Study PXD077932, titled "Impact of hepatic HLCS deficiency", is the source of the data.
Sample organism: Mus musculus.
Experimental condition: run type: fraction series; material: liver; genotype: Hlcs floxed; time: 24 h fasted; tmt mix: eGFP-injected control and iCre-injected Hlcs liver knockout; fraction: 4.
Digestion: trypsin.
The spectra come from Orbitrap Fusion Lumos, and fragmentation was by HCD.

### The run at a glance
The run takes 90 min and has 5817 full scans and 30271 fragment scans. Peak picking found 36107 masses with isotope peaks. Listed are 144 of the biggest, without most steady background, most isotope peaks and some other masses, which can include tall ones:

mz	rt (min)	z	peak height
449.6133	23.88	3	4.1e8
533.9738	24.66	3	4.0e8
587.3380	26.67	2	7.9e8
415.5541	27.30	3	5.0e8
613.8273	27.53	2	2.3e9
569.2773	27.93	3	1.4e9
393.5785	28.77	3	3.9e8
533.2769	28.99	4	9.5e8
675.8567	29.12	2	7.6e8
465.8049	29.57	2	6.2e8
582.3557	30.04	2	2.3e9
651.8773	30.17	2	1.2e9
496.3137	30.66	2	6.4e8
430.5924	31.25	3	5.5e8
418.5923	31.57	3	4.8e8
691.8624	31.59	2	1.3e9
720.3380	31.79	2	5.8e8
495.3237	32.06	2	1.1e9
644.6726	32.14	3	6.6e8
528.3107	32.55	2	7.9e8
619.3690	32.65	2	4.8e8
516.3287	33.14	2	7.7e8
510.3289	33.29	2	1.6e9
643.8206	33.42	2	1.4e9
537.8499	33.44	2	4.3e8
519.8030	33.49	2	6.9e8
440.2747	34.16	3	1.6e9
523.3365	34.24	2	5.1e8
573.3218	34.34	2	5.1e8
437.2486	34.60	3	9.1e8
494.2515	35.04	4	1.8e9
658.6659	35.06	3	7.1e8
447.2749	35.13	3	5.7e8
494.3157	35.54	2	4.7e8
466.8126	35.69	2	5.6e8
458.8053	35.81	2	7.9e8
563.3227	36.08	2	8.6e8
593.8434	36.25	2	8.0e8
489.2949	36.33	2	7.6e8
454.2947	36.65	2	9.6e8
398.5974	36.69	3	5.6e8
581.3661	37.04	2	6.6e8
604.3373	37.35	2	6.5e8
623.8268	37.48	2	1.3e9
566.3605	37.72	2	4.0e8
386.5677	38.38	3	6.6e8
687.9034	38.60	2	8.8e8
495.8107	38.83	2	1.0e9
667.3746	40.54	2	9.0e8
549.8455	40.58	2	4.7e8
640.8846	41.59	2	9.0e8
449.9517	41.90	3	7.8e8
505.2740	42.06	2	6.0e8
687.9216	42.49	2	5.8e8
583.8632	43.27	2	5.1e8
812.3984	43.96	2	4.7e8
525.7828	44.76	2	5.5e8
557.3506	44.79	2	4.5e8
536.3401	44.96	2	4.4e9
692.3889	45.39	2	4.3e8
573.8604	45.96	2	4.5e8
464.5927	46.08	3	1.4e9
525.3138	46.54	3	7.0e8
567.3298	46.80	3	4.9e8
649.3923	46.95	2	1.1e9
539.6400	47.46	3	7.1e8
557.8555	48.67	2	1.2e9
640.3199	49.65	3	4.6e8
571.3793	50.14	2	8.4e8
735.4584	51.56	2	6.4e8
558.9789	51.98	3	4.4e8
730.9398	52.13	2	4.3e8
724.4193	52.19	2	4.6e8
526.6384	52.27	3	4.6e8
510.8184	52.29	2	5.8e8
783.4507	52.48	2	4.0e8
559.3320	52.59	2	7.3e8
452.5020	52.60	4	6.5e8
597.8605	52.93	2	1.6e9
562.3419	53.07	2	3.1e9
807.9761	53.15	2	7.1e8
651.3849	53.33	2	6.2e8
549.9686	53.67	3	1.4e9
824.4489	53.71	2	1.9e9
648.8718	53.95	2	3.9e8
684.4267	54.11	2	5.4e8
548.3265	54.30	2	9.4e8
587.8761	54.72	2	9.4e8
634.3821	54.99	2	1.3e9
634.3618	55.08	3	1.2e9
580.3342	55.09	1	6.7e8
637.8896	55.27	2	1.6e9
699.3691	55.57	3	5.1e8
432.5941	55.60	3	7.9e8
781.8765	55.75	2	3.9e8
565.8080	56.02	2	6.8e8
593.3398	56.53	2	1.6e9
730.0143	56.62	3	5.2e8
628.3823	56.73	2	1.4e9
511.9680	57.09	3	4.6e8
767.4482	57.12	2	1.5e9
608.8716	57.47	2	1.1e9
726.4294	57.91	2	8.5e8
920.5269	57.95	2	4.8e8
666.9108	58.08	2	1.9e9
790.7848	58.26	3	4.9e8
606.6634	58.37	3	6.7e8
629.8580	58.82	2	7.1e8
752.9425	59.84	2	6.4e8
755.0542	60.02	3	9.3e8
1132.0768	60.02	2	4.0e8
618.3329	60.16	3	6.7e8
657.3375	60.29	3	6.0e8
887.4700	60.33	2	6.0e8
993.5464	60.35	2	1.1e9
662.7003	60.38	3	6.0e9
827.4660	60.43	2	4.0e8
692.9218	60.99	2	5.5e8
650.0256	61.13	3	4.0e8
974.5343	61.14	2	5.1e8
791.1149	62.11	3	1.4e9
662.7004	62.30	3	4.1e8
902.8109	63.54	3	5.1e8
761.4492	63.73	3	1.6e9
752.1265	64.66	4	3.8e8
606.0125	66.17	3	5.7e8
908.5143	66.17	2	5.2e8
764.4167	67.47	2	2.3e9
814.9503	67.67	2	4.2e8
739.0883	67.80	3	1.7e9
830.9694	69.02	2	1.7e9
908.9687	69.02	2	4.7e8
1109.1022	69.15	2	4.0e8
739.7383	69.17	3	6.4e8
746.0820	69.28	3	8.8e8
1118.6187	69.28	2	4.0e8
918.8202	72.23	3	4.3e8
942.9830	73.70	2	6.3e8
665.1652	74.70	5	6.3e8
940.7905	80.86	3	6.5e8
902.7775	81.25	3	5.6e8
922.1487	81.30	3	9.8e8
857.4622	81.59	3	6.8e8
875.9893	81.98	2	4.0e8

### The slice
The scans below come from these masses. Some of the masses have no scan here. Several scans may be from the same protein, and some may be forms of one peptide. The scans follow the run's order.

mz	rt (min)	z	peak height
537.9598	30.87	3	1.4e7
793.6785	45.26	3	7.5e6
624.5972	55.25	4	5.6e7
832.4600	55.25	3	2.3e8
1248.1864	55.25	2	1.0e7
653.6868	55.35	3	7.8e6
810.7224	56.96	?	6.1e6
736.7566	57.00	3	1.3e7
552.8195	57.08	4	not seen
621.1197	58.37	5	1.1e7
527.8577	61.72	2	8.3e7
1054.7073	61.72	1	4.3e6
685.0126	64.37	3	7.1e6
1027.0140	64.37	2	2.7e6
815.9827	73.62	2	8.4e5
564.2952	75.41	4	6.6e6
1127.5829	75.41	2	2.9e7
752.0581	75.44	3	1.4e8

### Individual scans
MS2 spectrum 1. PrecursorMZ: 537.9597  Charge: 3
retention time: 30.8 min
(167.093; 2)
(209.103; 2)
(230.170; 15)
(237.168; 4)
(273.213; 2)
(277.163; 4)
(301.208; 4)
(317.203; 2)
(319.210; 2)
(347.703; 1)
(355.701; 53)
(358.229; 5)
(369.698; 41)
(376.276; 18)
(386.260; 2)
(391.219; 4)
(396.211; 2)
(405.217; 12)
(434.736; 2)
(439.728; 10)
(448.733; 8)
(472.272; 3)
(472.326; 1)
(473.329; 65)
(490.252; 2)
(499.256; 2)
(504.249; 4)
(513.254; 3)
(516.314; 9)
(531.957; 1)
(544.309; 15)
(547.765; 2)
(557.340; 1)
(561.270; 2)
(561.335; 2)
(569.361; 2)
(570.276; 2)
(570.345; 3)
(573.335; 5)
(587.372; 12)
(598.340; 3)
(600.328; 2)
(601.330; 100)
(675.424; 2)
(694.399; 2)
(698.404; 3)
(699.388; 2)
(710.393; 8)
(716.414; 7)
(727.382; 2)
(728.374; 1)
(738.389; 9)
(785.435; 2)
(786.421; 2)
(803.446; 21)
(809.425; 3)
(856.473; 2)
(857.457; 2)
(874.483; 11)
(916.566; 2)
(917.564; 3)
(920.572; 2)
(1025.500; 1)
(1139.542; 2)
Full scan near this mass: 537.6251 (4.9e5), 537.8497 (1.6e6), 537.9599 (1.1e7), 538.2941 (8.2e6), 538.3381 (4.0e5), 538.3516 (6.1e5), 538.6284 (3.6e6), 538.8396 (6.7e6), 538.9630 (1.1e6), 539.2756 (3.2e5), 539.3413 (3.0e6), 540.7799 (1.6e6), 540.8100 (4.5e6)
Best hit: (tmt)-AGWGHASENPK(tmt) 99%
Protein: Acetyl-CoA carboxylase 1 (Acaca, Q5SWU9) (or a close relative)
Marked peaks:
b4: 601.33
y2: 473.33
b5++: 369.70
y5: 803.45
y1: 376.28
cleaved tag: 230.17
b3: 544.31
y3: 587.37
b6++: 405.22
y6: 874.48
b7-H2O++: 439.73
b5: 738.39
a3: 516.31
b7++: 448.73
a5: 710.39
y4: 716.41
a4: 573.34
b2: 358.23
y2++: 237.17
b8-H2O++: 504.25
b1: 301.21
b8++: 513.25
b6: 809.43
y4-H2O: 698.40
y3-NH3: 570.35
b9++: 570.28
HA internal: 209.10
y4-NH3: 699.39
b9-H2O++: 561.27
b6-H2O++: 396.21
y5-H2O: 785.44
y3-H2O: 569.36
b9: 1139.54
y6-NH3: 857.46
a1: 273.21
y5-NH3: 786.42
y6-H2O: 856.47
precursor-H2O+++: 531.96
b8: 1025.50

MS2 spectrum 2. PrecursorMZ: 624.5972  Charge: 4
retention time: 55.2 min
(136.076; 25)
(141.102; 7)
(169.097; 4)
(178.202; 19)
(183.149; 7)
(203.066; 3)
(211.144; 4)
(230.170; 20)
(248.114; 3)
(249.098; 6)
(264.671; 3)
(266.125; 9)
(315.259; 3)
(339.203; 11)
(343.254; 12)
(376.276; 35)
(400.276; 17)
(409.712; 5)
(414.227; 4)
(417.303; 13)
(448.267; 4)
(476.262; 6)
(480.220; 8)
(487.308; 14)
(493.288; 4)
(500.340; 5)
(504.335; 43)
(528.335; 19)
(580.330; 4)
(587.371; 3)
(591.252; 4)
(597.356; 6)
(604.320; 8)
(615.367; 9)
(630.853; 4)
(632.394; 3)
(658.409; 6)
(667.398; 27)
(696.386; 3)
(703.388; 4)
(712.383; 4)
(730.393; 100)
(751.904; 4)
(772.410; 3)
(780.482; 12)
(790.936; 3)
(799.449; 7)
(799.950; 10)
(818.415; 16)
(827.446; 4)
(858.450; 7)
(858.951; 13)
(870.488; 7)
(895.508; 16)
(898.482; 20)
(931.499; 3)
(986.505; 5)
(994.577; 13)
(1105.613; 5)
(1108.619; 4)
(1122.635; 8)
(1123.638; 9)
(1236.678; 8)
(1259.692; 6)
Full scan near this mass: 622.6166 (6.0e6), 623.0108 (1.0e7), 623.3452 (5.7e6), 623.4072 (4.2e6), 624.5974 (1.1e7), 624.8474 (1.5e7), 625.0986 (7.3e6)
Best hit: (tmt)-LGQSDPAPLQHQVDIYQK(tmt) 99%
Protein: Transketolase (Tkt, P40142)
Marked peaks:
b5: 730.39
y2: 504.34
y1: 376.28
y3: 667.40
Imm-Y: 136.08
b7: 898.48
cleaved tag: 230.17
b3: 528.34
b2: 400.28
y5: 895.51
y2-NH3: 487.31
b14++ isotope: 858.95
y6: 994.58
y4: 780.48
b1: 343.25
PLQ internal: 339.20
y11++ isotope: 799.95
QH internal: 266.13
b4: 615.37
y7 isotope: 1123.64
y7: 1122.64
b10: 1236.68
PLQHQ internal: 604.32
HQVD internal: 480.22
y11++: 799.45
PL-CO internal: 183.15
a7: 870.49
PA-CO internal: 141.10
b14++: 858.45
PLQH internal: 476.26
y8: 1259.69
b4-H2O: 597.36
a3: 500.34
y7-NH3: 1105.61
b5-H2O: 712.38
PL internal: 211.14
b9: 1108.62
PA internal: 169.10
PLQHQV internal: 703.39
b6: 827.45
a1: 315.26
SD internal: 203.07
y11-NH3++: 790.94
a4: 587.37

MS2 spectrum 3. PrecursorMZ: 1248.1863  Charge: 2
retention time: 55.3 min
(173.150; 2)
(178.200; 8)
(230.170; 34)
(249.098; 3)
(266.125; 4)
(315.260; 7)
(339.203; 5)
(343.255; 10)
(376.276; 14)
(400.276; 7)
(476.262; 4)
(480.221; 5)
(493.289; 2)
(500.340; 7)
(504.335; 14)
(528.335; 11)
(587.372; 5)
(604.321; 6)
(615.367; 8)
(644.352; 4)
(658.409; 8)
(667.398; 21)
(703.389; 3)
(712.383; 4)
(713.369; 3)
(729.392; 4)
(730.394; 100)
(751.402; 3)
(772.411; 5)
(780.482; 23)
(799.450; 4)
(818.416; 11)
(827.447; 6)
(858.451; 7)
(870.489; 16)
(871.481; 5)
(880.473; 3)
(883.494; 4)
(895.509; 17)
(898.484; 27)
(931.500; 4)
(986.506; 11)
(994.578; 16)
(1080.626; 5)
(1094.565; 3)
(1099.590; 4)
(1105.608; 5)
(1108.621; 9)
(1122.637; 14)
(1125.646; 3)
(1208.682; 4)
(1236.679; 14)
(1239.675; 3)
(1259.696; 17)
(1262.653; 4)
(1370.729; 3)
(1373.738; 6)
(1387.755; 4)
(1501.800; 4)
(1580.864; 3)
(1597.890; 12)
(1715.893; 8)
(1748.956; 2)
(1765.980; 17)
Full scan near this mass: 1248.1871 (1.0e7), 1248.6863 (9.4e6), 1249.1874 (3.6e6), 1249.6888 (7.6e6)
The same neutral mass as scan 2, at another charge and at about the same time. The peaks in common include scan 2's y2, y3, y4, y5, y6, y7, y8 and y11++.
Best hit: (tmt)-LGQSDPAPLQHQVDIYQK(tmt) 99%
Protein: Transketolase (Tkt, P40142)
Marked peaks:
b5: 730.39
cleaved tag: 230.17
b7: 898.48
y4: 780.48
y3: 667.40
y8: 1259.70
y5: 895.51
y13: 1765.98
y6: 994.58
a7: 870.49
b10: 1236.68
y7: 1122.64
y1: 376.28
y2: 504.34
y11: 1597.89
b3: 528.34
b1: 343.26
b9: 1108.62
b14: 1715.89
b4: 615.37
b2: 400.28
a1: 315.26
b14++: 858.45
a3: 500.34
b6: 827.45
b11: 1373.74
PLQHQ internal: 604.32
PLQ internal: 339.20
HQVD internal: 480.22
a4: 587.37
a9: 1080.63
y7-NH3: 1105.61
b5-H2O: 712.38
QH internal: 266.13
y13++: 883.49
y11++: 799.45
b12: 1501.80
PAPLQH internal: 644.35
y9: 1387.76
a10: 1208.68
PLQH internal: 476.26
PLQHQV internal: 703.39
y9-NH3: 1370.73
b12++: 751.40
precursor-NH3++: 1239.68
b7-H2O: 880.47
b5-NH3: 713.37
y11-NH3: 1580.86
y13-NH3: 1748.96

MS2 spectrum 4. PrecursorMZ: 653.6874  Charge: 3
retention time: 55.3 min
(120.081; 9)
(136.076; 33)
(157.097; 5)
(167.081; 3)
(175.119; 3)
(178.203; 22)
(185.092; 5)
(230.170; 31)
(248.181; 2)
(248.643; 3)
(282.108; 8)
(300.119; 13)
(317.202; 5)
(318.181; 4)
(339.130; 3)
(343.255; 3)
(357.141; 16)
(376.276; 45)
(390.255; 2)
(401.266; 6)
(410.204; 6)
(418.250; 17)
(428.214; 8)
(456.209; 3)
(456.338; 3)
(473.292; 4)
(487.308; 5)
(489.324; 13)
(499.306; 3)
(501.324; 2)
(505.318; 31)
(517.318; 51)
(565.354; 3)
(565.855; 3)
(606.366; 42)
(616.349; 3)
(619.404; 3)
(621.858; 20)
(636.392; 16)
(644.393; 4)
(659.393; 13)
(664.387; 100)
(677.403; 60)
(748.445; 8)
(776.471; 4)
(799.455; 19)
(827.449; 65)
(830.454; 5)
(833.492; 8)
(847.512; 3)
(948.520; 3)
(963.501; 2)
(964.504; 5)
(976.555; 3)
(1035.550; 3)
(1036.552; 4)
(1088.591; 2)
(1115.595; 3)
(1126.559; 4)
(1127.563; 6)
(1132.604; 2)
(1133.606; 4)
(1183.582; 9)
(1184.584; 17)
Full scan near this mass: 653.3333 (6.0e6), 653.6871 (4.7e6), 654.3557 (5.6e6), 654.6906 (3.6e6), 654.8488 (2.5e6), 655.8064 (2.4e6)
Best hit: (tmt)-STVFYPSDGVATEK(tmt) 99%
Protein: Transketolase (Tkt, P40142)
Marked peaks:
b4: 664.39
b5: 827.45
y4: 677.40
b3: 517.32
y1: 376.28
y3: 606.37
Imm-Y: 136.08
cleaved tag: 230.17
y2: 505.32
a5: 799.46
b2: 418.25
PSDG internal: 357.14
a4: 636.39
PSD internal: 300.12
y4-H2O: 659.39
a3: 489.32
Imm-F: 120.08
b9: 1183.58
y6: 833.49
PSD-H2O internal: 282.11
GV internal: 157.10
PS internal: 185.09
y2-H2O: 487.31
b1: 317.20
y5: 776.47
b8: 1126.56
y8 isotope: 1036.55
y7: 948.52
b3-H2O: 499.31
y8: 1035.55
PSDGV internal: 456.21
PS-H2O internal: 167.08
y9: 1132.60
a2: 390.26

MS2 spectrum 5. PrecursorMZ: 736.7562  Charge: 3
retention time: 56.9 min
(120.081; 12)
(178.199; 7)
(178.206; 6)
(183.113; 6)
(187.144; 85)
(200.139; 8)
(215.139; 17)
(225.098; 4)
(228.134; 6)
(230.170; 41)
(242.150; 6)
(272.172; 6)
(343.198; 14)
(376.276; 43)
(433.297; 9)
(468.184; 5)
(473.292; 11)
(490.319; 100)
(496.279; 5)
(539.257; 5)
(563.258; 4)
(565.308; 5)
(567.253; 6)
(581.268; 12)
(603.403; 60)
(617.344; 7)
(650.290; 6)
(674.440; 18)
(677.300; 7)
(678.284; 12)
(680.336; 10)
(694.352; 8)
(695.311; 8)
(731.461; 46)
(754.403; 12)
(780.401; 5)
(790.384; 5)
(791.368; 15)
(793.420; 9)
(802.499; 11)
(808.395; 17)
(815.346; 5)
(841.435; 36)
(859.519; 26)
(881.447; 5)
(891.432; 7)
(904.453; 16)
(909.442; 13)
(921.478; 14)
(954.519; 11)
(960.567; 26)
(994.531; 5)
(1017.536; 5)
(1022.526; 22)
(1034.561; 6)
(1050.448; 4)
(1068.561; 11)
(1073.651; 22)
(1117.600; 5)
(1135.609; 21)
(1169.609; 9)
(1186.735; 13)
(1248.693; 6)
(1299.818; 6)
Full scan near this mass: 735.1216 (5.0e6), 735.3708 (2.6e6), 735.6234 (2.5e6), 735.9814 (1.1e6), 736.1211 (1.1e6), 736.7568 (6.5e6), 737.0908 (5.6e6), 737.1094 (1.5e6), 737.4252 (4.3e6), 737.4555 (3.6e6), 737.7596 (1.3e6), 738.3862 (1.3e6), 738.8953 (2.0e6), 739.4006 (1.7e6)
Best hit: TIQVENSHLILTGAGALNK(tmt) 99%
Protein: Acetyl-CoA carboxylase 1 (Acaca, Q5SWU9)
Marked peaks:
y2: 490.32
a2: 187.14
y3: 603.40
y5: 731.46
y1: 376.28
cleaved tag: 230.17
y7: 859.52
y8: 960.57
b9: 1022.53
y9: 1073.65
b10: 1135.61
y4: 674.44
b2: 215.14
b3: 343.20
b8: 909.44
y10: 1186.74
y2-NH3: 473.29
y6: 802.50
QV-CO internal: 200.14
b8-H2O: 891.43
y11: 1299.82
QV internal: 228.13
b11: 1248.69
IQ internal: 242.15
a9: 994.53
ENSH internal: 468.18
a8: 881.45
b10-H2O: 1117.60
SH internal: 225.10

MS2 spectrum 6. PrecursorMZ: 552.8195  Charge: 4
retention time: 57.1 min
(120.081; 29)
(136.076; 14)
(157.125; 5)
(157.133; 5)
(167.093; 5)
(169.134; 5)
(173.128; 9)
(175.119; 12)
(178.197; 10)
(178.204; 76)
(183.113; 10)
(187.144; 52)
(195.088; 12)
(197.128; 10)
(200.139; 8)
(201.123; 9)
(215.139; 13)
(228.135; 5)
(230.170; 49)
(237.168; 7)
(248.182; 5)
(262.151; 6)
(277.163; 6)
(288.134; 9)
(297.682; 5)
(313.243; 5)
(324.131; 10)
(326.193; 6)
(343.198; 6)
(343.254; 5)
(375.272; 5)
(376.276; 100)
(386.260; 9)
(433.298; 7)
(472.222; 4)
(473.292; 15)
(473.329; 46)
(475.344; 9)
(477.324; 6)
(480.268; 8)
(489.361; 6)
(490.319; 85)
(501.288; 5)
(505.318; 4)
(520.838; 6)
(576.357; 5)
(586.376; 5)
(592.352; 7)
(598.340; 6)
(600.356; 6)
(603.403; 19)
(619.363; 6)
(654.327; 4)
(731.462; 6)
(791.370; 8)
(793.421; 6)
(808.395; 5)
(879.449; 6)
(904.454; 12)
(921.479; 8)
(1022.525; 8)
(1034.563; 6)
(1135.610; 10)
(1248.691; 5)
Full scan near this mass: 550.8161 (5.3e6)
Same neutral mass as scan 5, in a different charge state and at about the same time. Recurring here: scan 5's b3, b9, b10, b11, y1, y2, y3 and y5.
Best hit: TIQVENSHLILTGAGALNK(tmt) 99%
Protein: Acetyl-CoA carboxylase 1 (Acaca, Q5SWU9)
Marked peaks:
y1: 376.28
y2: 490.32
a2: 187.14
cleaved tag: 230.17
y3: 603.40
y2-NH3: 473.29
b2: 215.14
b2-H2O: 197.13
b10: 1135.61
b9: 1022.53
b3: 343.20
y5: 731.46
y3-NH3: 586.38
b11: 1248.69

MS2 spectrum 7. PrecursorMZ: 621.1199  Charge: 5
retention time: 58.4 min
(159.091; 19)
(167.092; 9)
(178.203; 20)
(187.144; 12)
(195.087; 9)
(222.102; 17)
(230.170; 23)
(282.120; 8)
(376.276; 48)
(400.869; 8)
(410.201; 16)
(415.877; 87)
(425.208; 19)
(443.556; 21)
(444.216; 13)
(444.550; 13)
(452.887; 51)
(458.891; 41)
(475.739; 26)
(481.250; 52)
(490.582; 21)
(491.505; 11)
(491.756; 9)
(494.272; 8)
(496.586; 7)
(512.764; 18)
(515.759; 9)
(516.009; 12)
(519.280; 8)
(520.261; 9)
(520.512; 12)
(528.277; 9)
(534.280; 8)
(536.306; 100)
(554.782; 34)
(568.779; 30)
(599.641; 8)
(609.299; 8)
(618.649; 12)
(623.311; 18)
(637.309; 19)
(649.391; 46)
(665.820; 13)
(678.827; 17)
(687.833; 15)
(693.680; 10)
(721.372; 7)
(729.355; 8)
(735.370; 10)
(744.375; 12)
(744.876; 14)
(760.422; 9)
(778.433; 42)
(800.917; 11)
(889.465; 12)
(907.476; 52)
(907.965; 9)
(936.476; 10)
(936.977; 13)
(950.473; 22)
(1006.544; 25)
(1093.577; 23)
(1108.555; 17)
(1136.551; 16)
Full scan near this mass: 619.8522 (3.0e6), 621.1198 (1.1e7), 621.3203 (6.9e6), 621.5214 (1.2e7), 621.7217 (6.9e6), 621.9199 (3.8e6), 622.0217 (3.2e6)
Best hit: (tmt)-RC(cam)EAFGWHTIIVDGHSVEELC(cam)K(tmt) 99%
Protein: Transketolase (Tkt, P40142)
Marked peaks:
y2: 536.31
y5: 907.48
y1: 376.28
y3: 649.39
y4: 778.43
b9+++: 458.89
b7++: 568.78
b6++: 475.74
y6: 1006.54
y7: 1093.58
cleaved tag: 230.17
b6: 950.47
Imm-W: 159.09
b8++: 637.31
b8+++: 425.21
b9-H2O++: 678.83
a7: 1108.56
b7: 1136.55
b9++: 687.83
b10++ isotope: 744.88
b14++ isotope: 936.98
y5-H2O: 889.47
b10++: 744.38
b11++: 800.92
b10-H2O++: 735.37
b14++: 936.48
y4-H2O: 760.42
b13++: 907.97
GH-CO internal: 167.09
GH internal: 195.09
GHS internal: 282.12
b11+++: 534.28
y2-NH3: 519.28
b4-NH3: 729.36
b10+++: 496.59

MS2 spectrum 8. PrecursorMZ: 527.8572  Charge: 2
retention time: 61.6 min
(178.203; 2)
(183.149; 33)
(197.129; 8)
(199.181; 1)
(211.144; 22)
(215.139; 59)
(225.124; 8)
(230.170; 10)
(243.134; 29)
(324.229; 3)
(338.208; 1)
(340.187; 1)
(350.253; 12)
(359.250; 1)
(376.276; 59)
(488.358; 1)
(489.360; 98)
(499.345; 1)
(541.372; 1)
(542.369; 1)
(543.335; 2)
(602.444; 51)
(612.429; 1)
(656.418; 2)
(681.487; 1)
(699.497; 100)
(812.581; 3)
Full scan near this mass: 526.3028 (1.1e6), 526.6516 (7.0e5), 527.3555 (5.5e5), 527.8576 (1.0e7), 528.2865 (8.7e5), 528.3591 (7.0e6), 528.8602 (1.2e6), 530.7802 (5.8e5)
Best hit: LPELLLK(tmt) 95%
Protein: Acetyl-CoA carboxylase 1 (Acaca, Q5SWU9)
Marked peaks:
y2: 489.36
EL-CO internal: 215.14
y1: 376.28
y3: 602.44
a2: 183.15
EL internal: 243.13
b2: 211.14
cleaved tag: 230.17
EL-H2O internal: 225.12
b3: 340.19
y1-NH3: 359.25

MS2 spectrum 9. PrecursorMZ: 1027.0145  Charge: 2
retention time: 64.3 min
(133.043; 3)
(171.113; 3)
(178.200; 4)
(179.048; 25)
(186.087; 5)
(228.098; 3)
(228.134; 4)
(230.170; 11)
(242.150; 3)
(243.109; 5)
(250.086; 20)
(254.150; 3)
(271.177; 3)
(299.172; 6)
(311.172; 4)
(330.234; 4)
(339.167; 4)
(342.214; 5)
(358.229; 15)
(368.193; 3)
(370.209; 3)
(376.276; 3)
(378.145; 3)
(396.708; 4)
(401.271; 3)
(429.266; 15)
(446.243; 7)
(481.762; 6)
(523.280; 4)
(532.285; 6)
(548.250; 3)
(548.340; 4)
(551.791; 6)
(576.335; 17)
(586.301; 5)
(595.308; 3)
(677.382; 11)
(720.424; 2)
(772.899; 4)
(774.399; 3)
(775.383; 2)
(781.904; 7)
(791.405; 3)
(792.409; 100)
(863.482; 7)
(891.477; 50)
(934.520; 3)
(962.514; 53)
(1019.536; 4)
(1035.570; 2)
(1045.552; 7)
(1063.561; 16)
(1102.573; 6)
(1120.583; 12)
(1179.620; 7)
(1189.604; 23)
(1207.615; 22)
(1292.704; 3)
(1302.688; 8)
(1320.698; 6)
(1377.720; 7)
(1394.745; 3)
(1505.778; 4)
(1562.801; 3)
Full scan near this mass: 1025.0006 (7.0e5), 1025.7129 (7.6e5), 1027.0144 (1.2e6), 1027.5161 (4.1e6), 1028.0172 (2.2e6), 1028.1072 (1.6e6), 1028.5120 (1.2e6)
Best hit: (tmt)-QAFTDVATGSLGQGLGAAC(cam) 99%
Protein: Transketolase (Tkt, P40142)
Marked peaks:
b5: 792.41
b7: 962.51
b6: 891.48
y1: 179.05
b10-H2O: 1189.60
b10: 1207.62
y2: 250.09
b3: 576.34
b8: 1063.56
b1: 358.23
b2: 429.27
b9: 1120.58
b4: 677.38
cleaved tag: 230.17
b11-H2O: 1302.69
a10: 1179.62
b12: 1377.72
b8-H2O: 1045.55
a6: 863.48
b11: 1320.70
b9-H2O: 1102.57
LGQ internal: 299.17
GQG internal: 243.11
GQ internal: 186.09
GLG internal: 228.13
a1: 330.23
a3: 548.34
b13: 1505.78
b14: 1562.80
a7: 934.52
a11: 1292.70
LGA internal: 242.15
a2: 401.27
y4: 378.15
Imm-C(cam): 133.04
y6: 548.25
b5-H2O: 774.40
VA internal: 171.11
b5-NH3: 775.38
a8: 1035.57

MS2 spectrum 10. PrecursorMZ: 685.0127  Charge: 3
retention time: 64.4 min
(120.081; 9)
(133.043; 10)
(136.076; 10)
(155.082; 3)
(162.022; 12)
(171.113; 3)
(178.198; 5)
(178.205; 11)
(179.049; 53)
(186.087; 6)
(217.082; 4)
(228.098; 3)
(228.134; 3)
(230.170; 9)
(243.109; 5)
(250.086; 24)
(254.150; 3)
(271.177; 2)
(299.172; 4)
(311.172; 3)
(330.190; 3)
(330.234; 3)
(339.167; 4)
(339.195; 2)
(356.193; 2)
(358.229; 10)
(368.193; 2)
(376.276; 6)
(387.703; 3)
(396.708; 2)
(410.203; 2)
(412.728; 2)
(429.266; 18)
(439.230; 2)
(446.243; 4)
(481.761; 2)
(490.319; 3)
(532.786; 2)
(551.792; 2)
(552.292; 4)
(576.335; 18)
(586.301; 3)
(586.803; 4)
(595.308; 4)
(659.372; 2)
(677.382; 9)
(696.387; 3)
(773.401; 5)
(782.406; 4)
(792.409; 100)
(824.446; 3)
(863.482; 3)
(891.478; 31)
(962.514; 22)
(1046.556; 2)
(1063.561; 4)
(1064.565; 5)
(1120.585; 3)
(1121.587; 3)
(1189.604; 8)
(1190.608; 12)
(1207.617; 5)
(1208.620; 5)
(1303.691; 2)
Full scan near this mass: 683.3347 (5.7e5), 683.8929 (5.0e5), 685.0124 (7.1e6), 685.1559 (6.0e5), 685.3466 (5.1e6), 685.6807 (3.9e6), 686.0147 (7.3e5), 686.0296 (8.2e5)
Same neutral mass as scan 9, in a different charge state and at about the same time. Shared peaks include scan 9's b5, b6, b7, b8, b9, b10, y1 and y2.
Best hit: (tmt)-QAFTDVATGSLGQGLGAAC(cam) 99%
Protein: Transketolase (Tkt, P40142)
Marked peaks:
b5: 792.41
y1: 179.05
b6: 891.48
y2: 250.09
b7: 962.51
b2: 429.27
b3: 576.34
Imm-C(cam): 133.04
b1: 358.23
cleaved tag: 230.17
b4: 677.38
Imm-F: 120.08
b10-H2O: 1189.60
GQ internal: 186.09
b10 isotope: 1208.62
GQG internal: 243.11
b10: 1207.62
LGQ internal: 299.17
TD internal: 217.08
b8: 1063.56
b9 isotope: 1121.59
a6: 863.48
b9: 1120.59
GLG internal: 228.13
a1: 330.23
VA internal: 171.11
LGQG internal: 356.19
b4-H2O: 659.37

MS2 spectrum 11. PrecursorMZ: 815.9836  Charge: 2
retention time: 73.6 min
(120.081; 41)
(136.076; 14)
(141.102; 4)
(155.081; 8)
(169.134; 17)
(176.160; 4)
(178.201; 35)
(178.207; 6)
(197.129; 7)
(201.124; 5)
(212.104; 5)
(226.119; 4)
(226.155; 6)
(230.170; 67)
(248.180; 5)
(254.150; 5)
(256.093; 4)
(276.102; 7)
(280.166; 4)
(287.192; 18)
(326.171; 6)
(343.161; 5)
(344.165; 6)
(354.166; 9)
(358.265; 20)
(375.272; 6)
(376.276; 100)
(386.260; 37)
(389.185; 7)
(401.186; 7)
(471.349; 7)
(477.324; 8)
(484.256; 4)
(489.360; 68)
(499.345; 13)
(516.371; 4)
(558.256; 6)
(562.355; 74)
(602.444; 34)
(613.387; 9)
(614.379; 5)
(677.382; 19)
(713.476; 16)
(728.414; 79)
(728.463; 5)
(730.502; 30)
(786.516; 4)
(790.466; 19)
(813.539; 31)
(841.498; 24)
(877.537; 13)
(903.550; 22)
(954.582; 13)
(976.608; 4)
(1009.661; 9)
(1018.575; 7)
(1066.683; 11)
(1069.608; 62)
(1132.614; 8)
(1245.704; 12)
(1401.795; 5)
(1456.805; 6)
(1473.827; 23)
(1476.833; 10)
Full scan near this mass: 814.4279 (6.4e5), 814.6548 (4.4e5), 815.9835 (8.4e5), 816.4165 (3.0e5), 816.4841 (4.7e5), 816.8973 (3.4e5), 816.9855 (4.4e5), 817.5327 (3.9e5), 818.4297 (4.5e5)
Best hit: (tmt)-GVINDILDWK(tmt) 99%
Protein: Acetyl-CoA carboxylase 1 (Acaca, Q5SWU9)
Marked peaks:
y1: 376.28
b5: 728.41
y2: 562.36
cleaved tag: 230.17
b8: 1069.61
b2: 386.26
b6: 841.50
y5: 903.55
a2: 358.27
y4: 790.47
y3: 677.38
b1: 287.19
b7: 954.58
b3: 499.35
y8: 1245.70
b4: 613.39
y7: 1132.61
a3: 471.35
y6: 1018.58
IND internal: 343.16

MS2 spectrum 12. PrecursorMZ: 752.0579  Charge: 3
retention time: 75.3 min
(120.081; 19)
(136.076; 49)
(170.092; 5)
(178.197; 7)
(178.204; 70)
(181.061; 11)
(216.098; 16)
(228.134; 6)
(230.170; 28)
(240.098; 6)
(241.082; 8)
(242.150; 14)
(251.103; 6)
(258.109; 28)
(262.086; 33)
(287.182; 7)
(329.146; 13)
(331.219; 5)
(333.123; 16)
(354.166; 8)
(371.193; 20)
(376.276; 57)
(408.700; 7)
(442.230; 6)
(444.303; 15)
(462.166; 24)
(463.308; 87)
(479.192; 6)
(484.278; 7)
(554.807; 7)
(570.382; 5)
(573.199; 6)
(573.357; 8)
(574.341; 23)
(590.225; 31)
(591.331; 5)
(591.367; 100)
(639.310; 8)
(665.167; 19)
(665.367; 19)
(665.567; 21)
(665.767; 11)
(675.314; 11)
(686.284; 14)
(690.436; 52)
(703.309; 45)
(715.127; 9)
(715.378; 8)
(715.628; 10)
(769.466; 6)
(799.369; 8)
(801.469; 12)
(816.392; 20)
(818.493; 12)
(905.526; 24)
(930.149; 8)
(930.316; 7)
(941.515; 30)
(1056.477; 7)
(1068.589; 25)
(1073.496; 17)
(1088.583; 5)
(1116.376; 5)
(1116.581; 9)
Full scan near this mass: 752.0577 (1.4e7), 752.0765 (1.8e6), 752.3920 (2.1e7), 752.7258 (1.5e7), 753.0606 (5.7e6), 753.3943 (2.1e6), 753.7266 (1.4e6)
Best hit: NM(ox)AEQIIQEIYSQVQSK(tmt) 99%
Protein: Transketolase (Tkt, P40142)
Marked peaks:
y3: 591.37
y2: 463.31
y1: 376.28
y4: 690.44
Imm-Y: 136.08
b6: 703.31
b2: 262.09
b5: 590.23
cleaved tag: 230.17
EQ internal: 258.11
y7: 1068.59
y6: 905.53
b4: 462.17
y3-NH3: 574.34
b7: 816.39
EQI internal: 371.19
b9: 1073.50
b3: 333.12
SQ internal: 216.10
QI internal: 242.15
b6-NH3: 686.28
AEQ internal: 329.15
y5: 818.49
y5-NH3: 801.47
a6: 675.31
b7-NH3: 799.37
y3-H2O: 573.36
b6-CH4SO: 639.31
y3-H2O++: 287.18
EQII internal: 484.28
b9-NH3: 1056.48
AEQI internal: 442.23
EQ-H2O internal: 240.10
YS internal: 251.10
b5-NH3: 573.20
QV internal: 228.13

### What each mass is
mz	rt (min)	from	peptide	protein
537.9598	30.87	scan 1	(tmt)-AGWGHASENPK(tmt)	Acaca (or a close relative)
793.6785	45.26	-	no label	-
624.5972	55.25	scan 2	(tmt)-LGQSDPAPLQHQVDIYQK(tmt)	Tkt
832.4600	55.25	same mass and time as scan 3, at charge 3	(tmt)-LGQSDPAPLQHQVDIYQK(tmt)	Tkt
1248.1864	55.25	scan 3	(tmt)-LGQSDPAPLQHQVDIYQK(tmt)	Tkt
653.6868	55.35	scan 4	(tmt)-STVFYPSDGVATEK(tmt)	Tkt
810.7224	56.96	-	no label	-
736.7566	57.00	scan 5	TIQVENSHLILTGAGALNK(tmt)	Acaca
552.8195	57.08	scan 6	TIQVENSHLILTGAGALNK(tmt)	Acaca
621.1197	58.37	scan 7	(tmt)-RC(cam)EAFGWHTIIVDGHSVEELC(cam)K(tmt)	Tkt
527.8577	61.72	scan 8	LPELLLK(tmt)	Acaca
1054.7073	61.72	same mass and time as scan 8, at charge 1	LPELLLK(tmt)	Acaca
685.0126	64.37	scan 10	(tmt)-QAFTDVATGSLGQGLGAAC(cam)	Tkt
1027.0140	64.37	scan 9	(tmt)-QAFTDVATGSLGQGLGAAC(cam)	Tkt
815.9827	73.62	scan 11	(tmt)-GVINDILDWK(tmt)	Acaca
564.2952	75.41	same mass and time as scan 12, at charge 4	NM(ox)AEQIIQEIYSQVQSK(tmt)	Tkt
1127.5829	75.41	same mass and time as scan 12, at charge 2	NM(ox)AEQIIQEIYSQVQSK(tmt)	Tkt
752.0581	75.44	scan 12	NM(ox)AEQIIQEIYSQVQSK(tmt)	Tkt

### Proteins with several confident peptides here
- Scans 1, 5, 6, 8 and 11: 4 peptides of Acetyl-CoA carboxylase 1 (Acaca, Q5SWU9). These scans cover residues 206-223, 1837-1855 and 2199-2208 of its 2345 residues. 1 of the peptides could also come from a close relative.
- Scans 2, 3, 4, 7, 9, 10 and 12: 5 peptides of Transketolase (Tkt, P40142). These scans cover residues 115-133, 187-226, 265-281 and 443-456 of its 623 residues.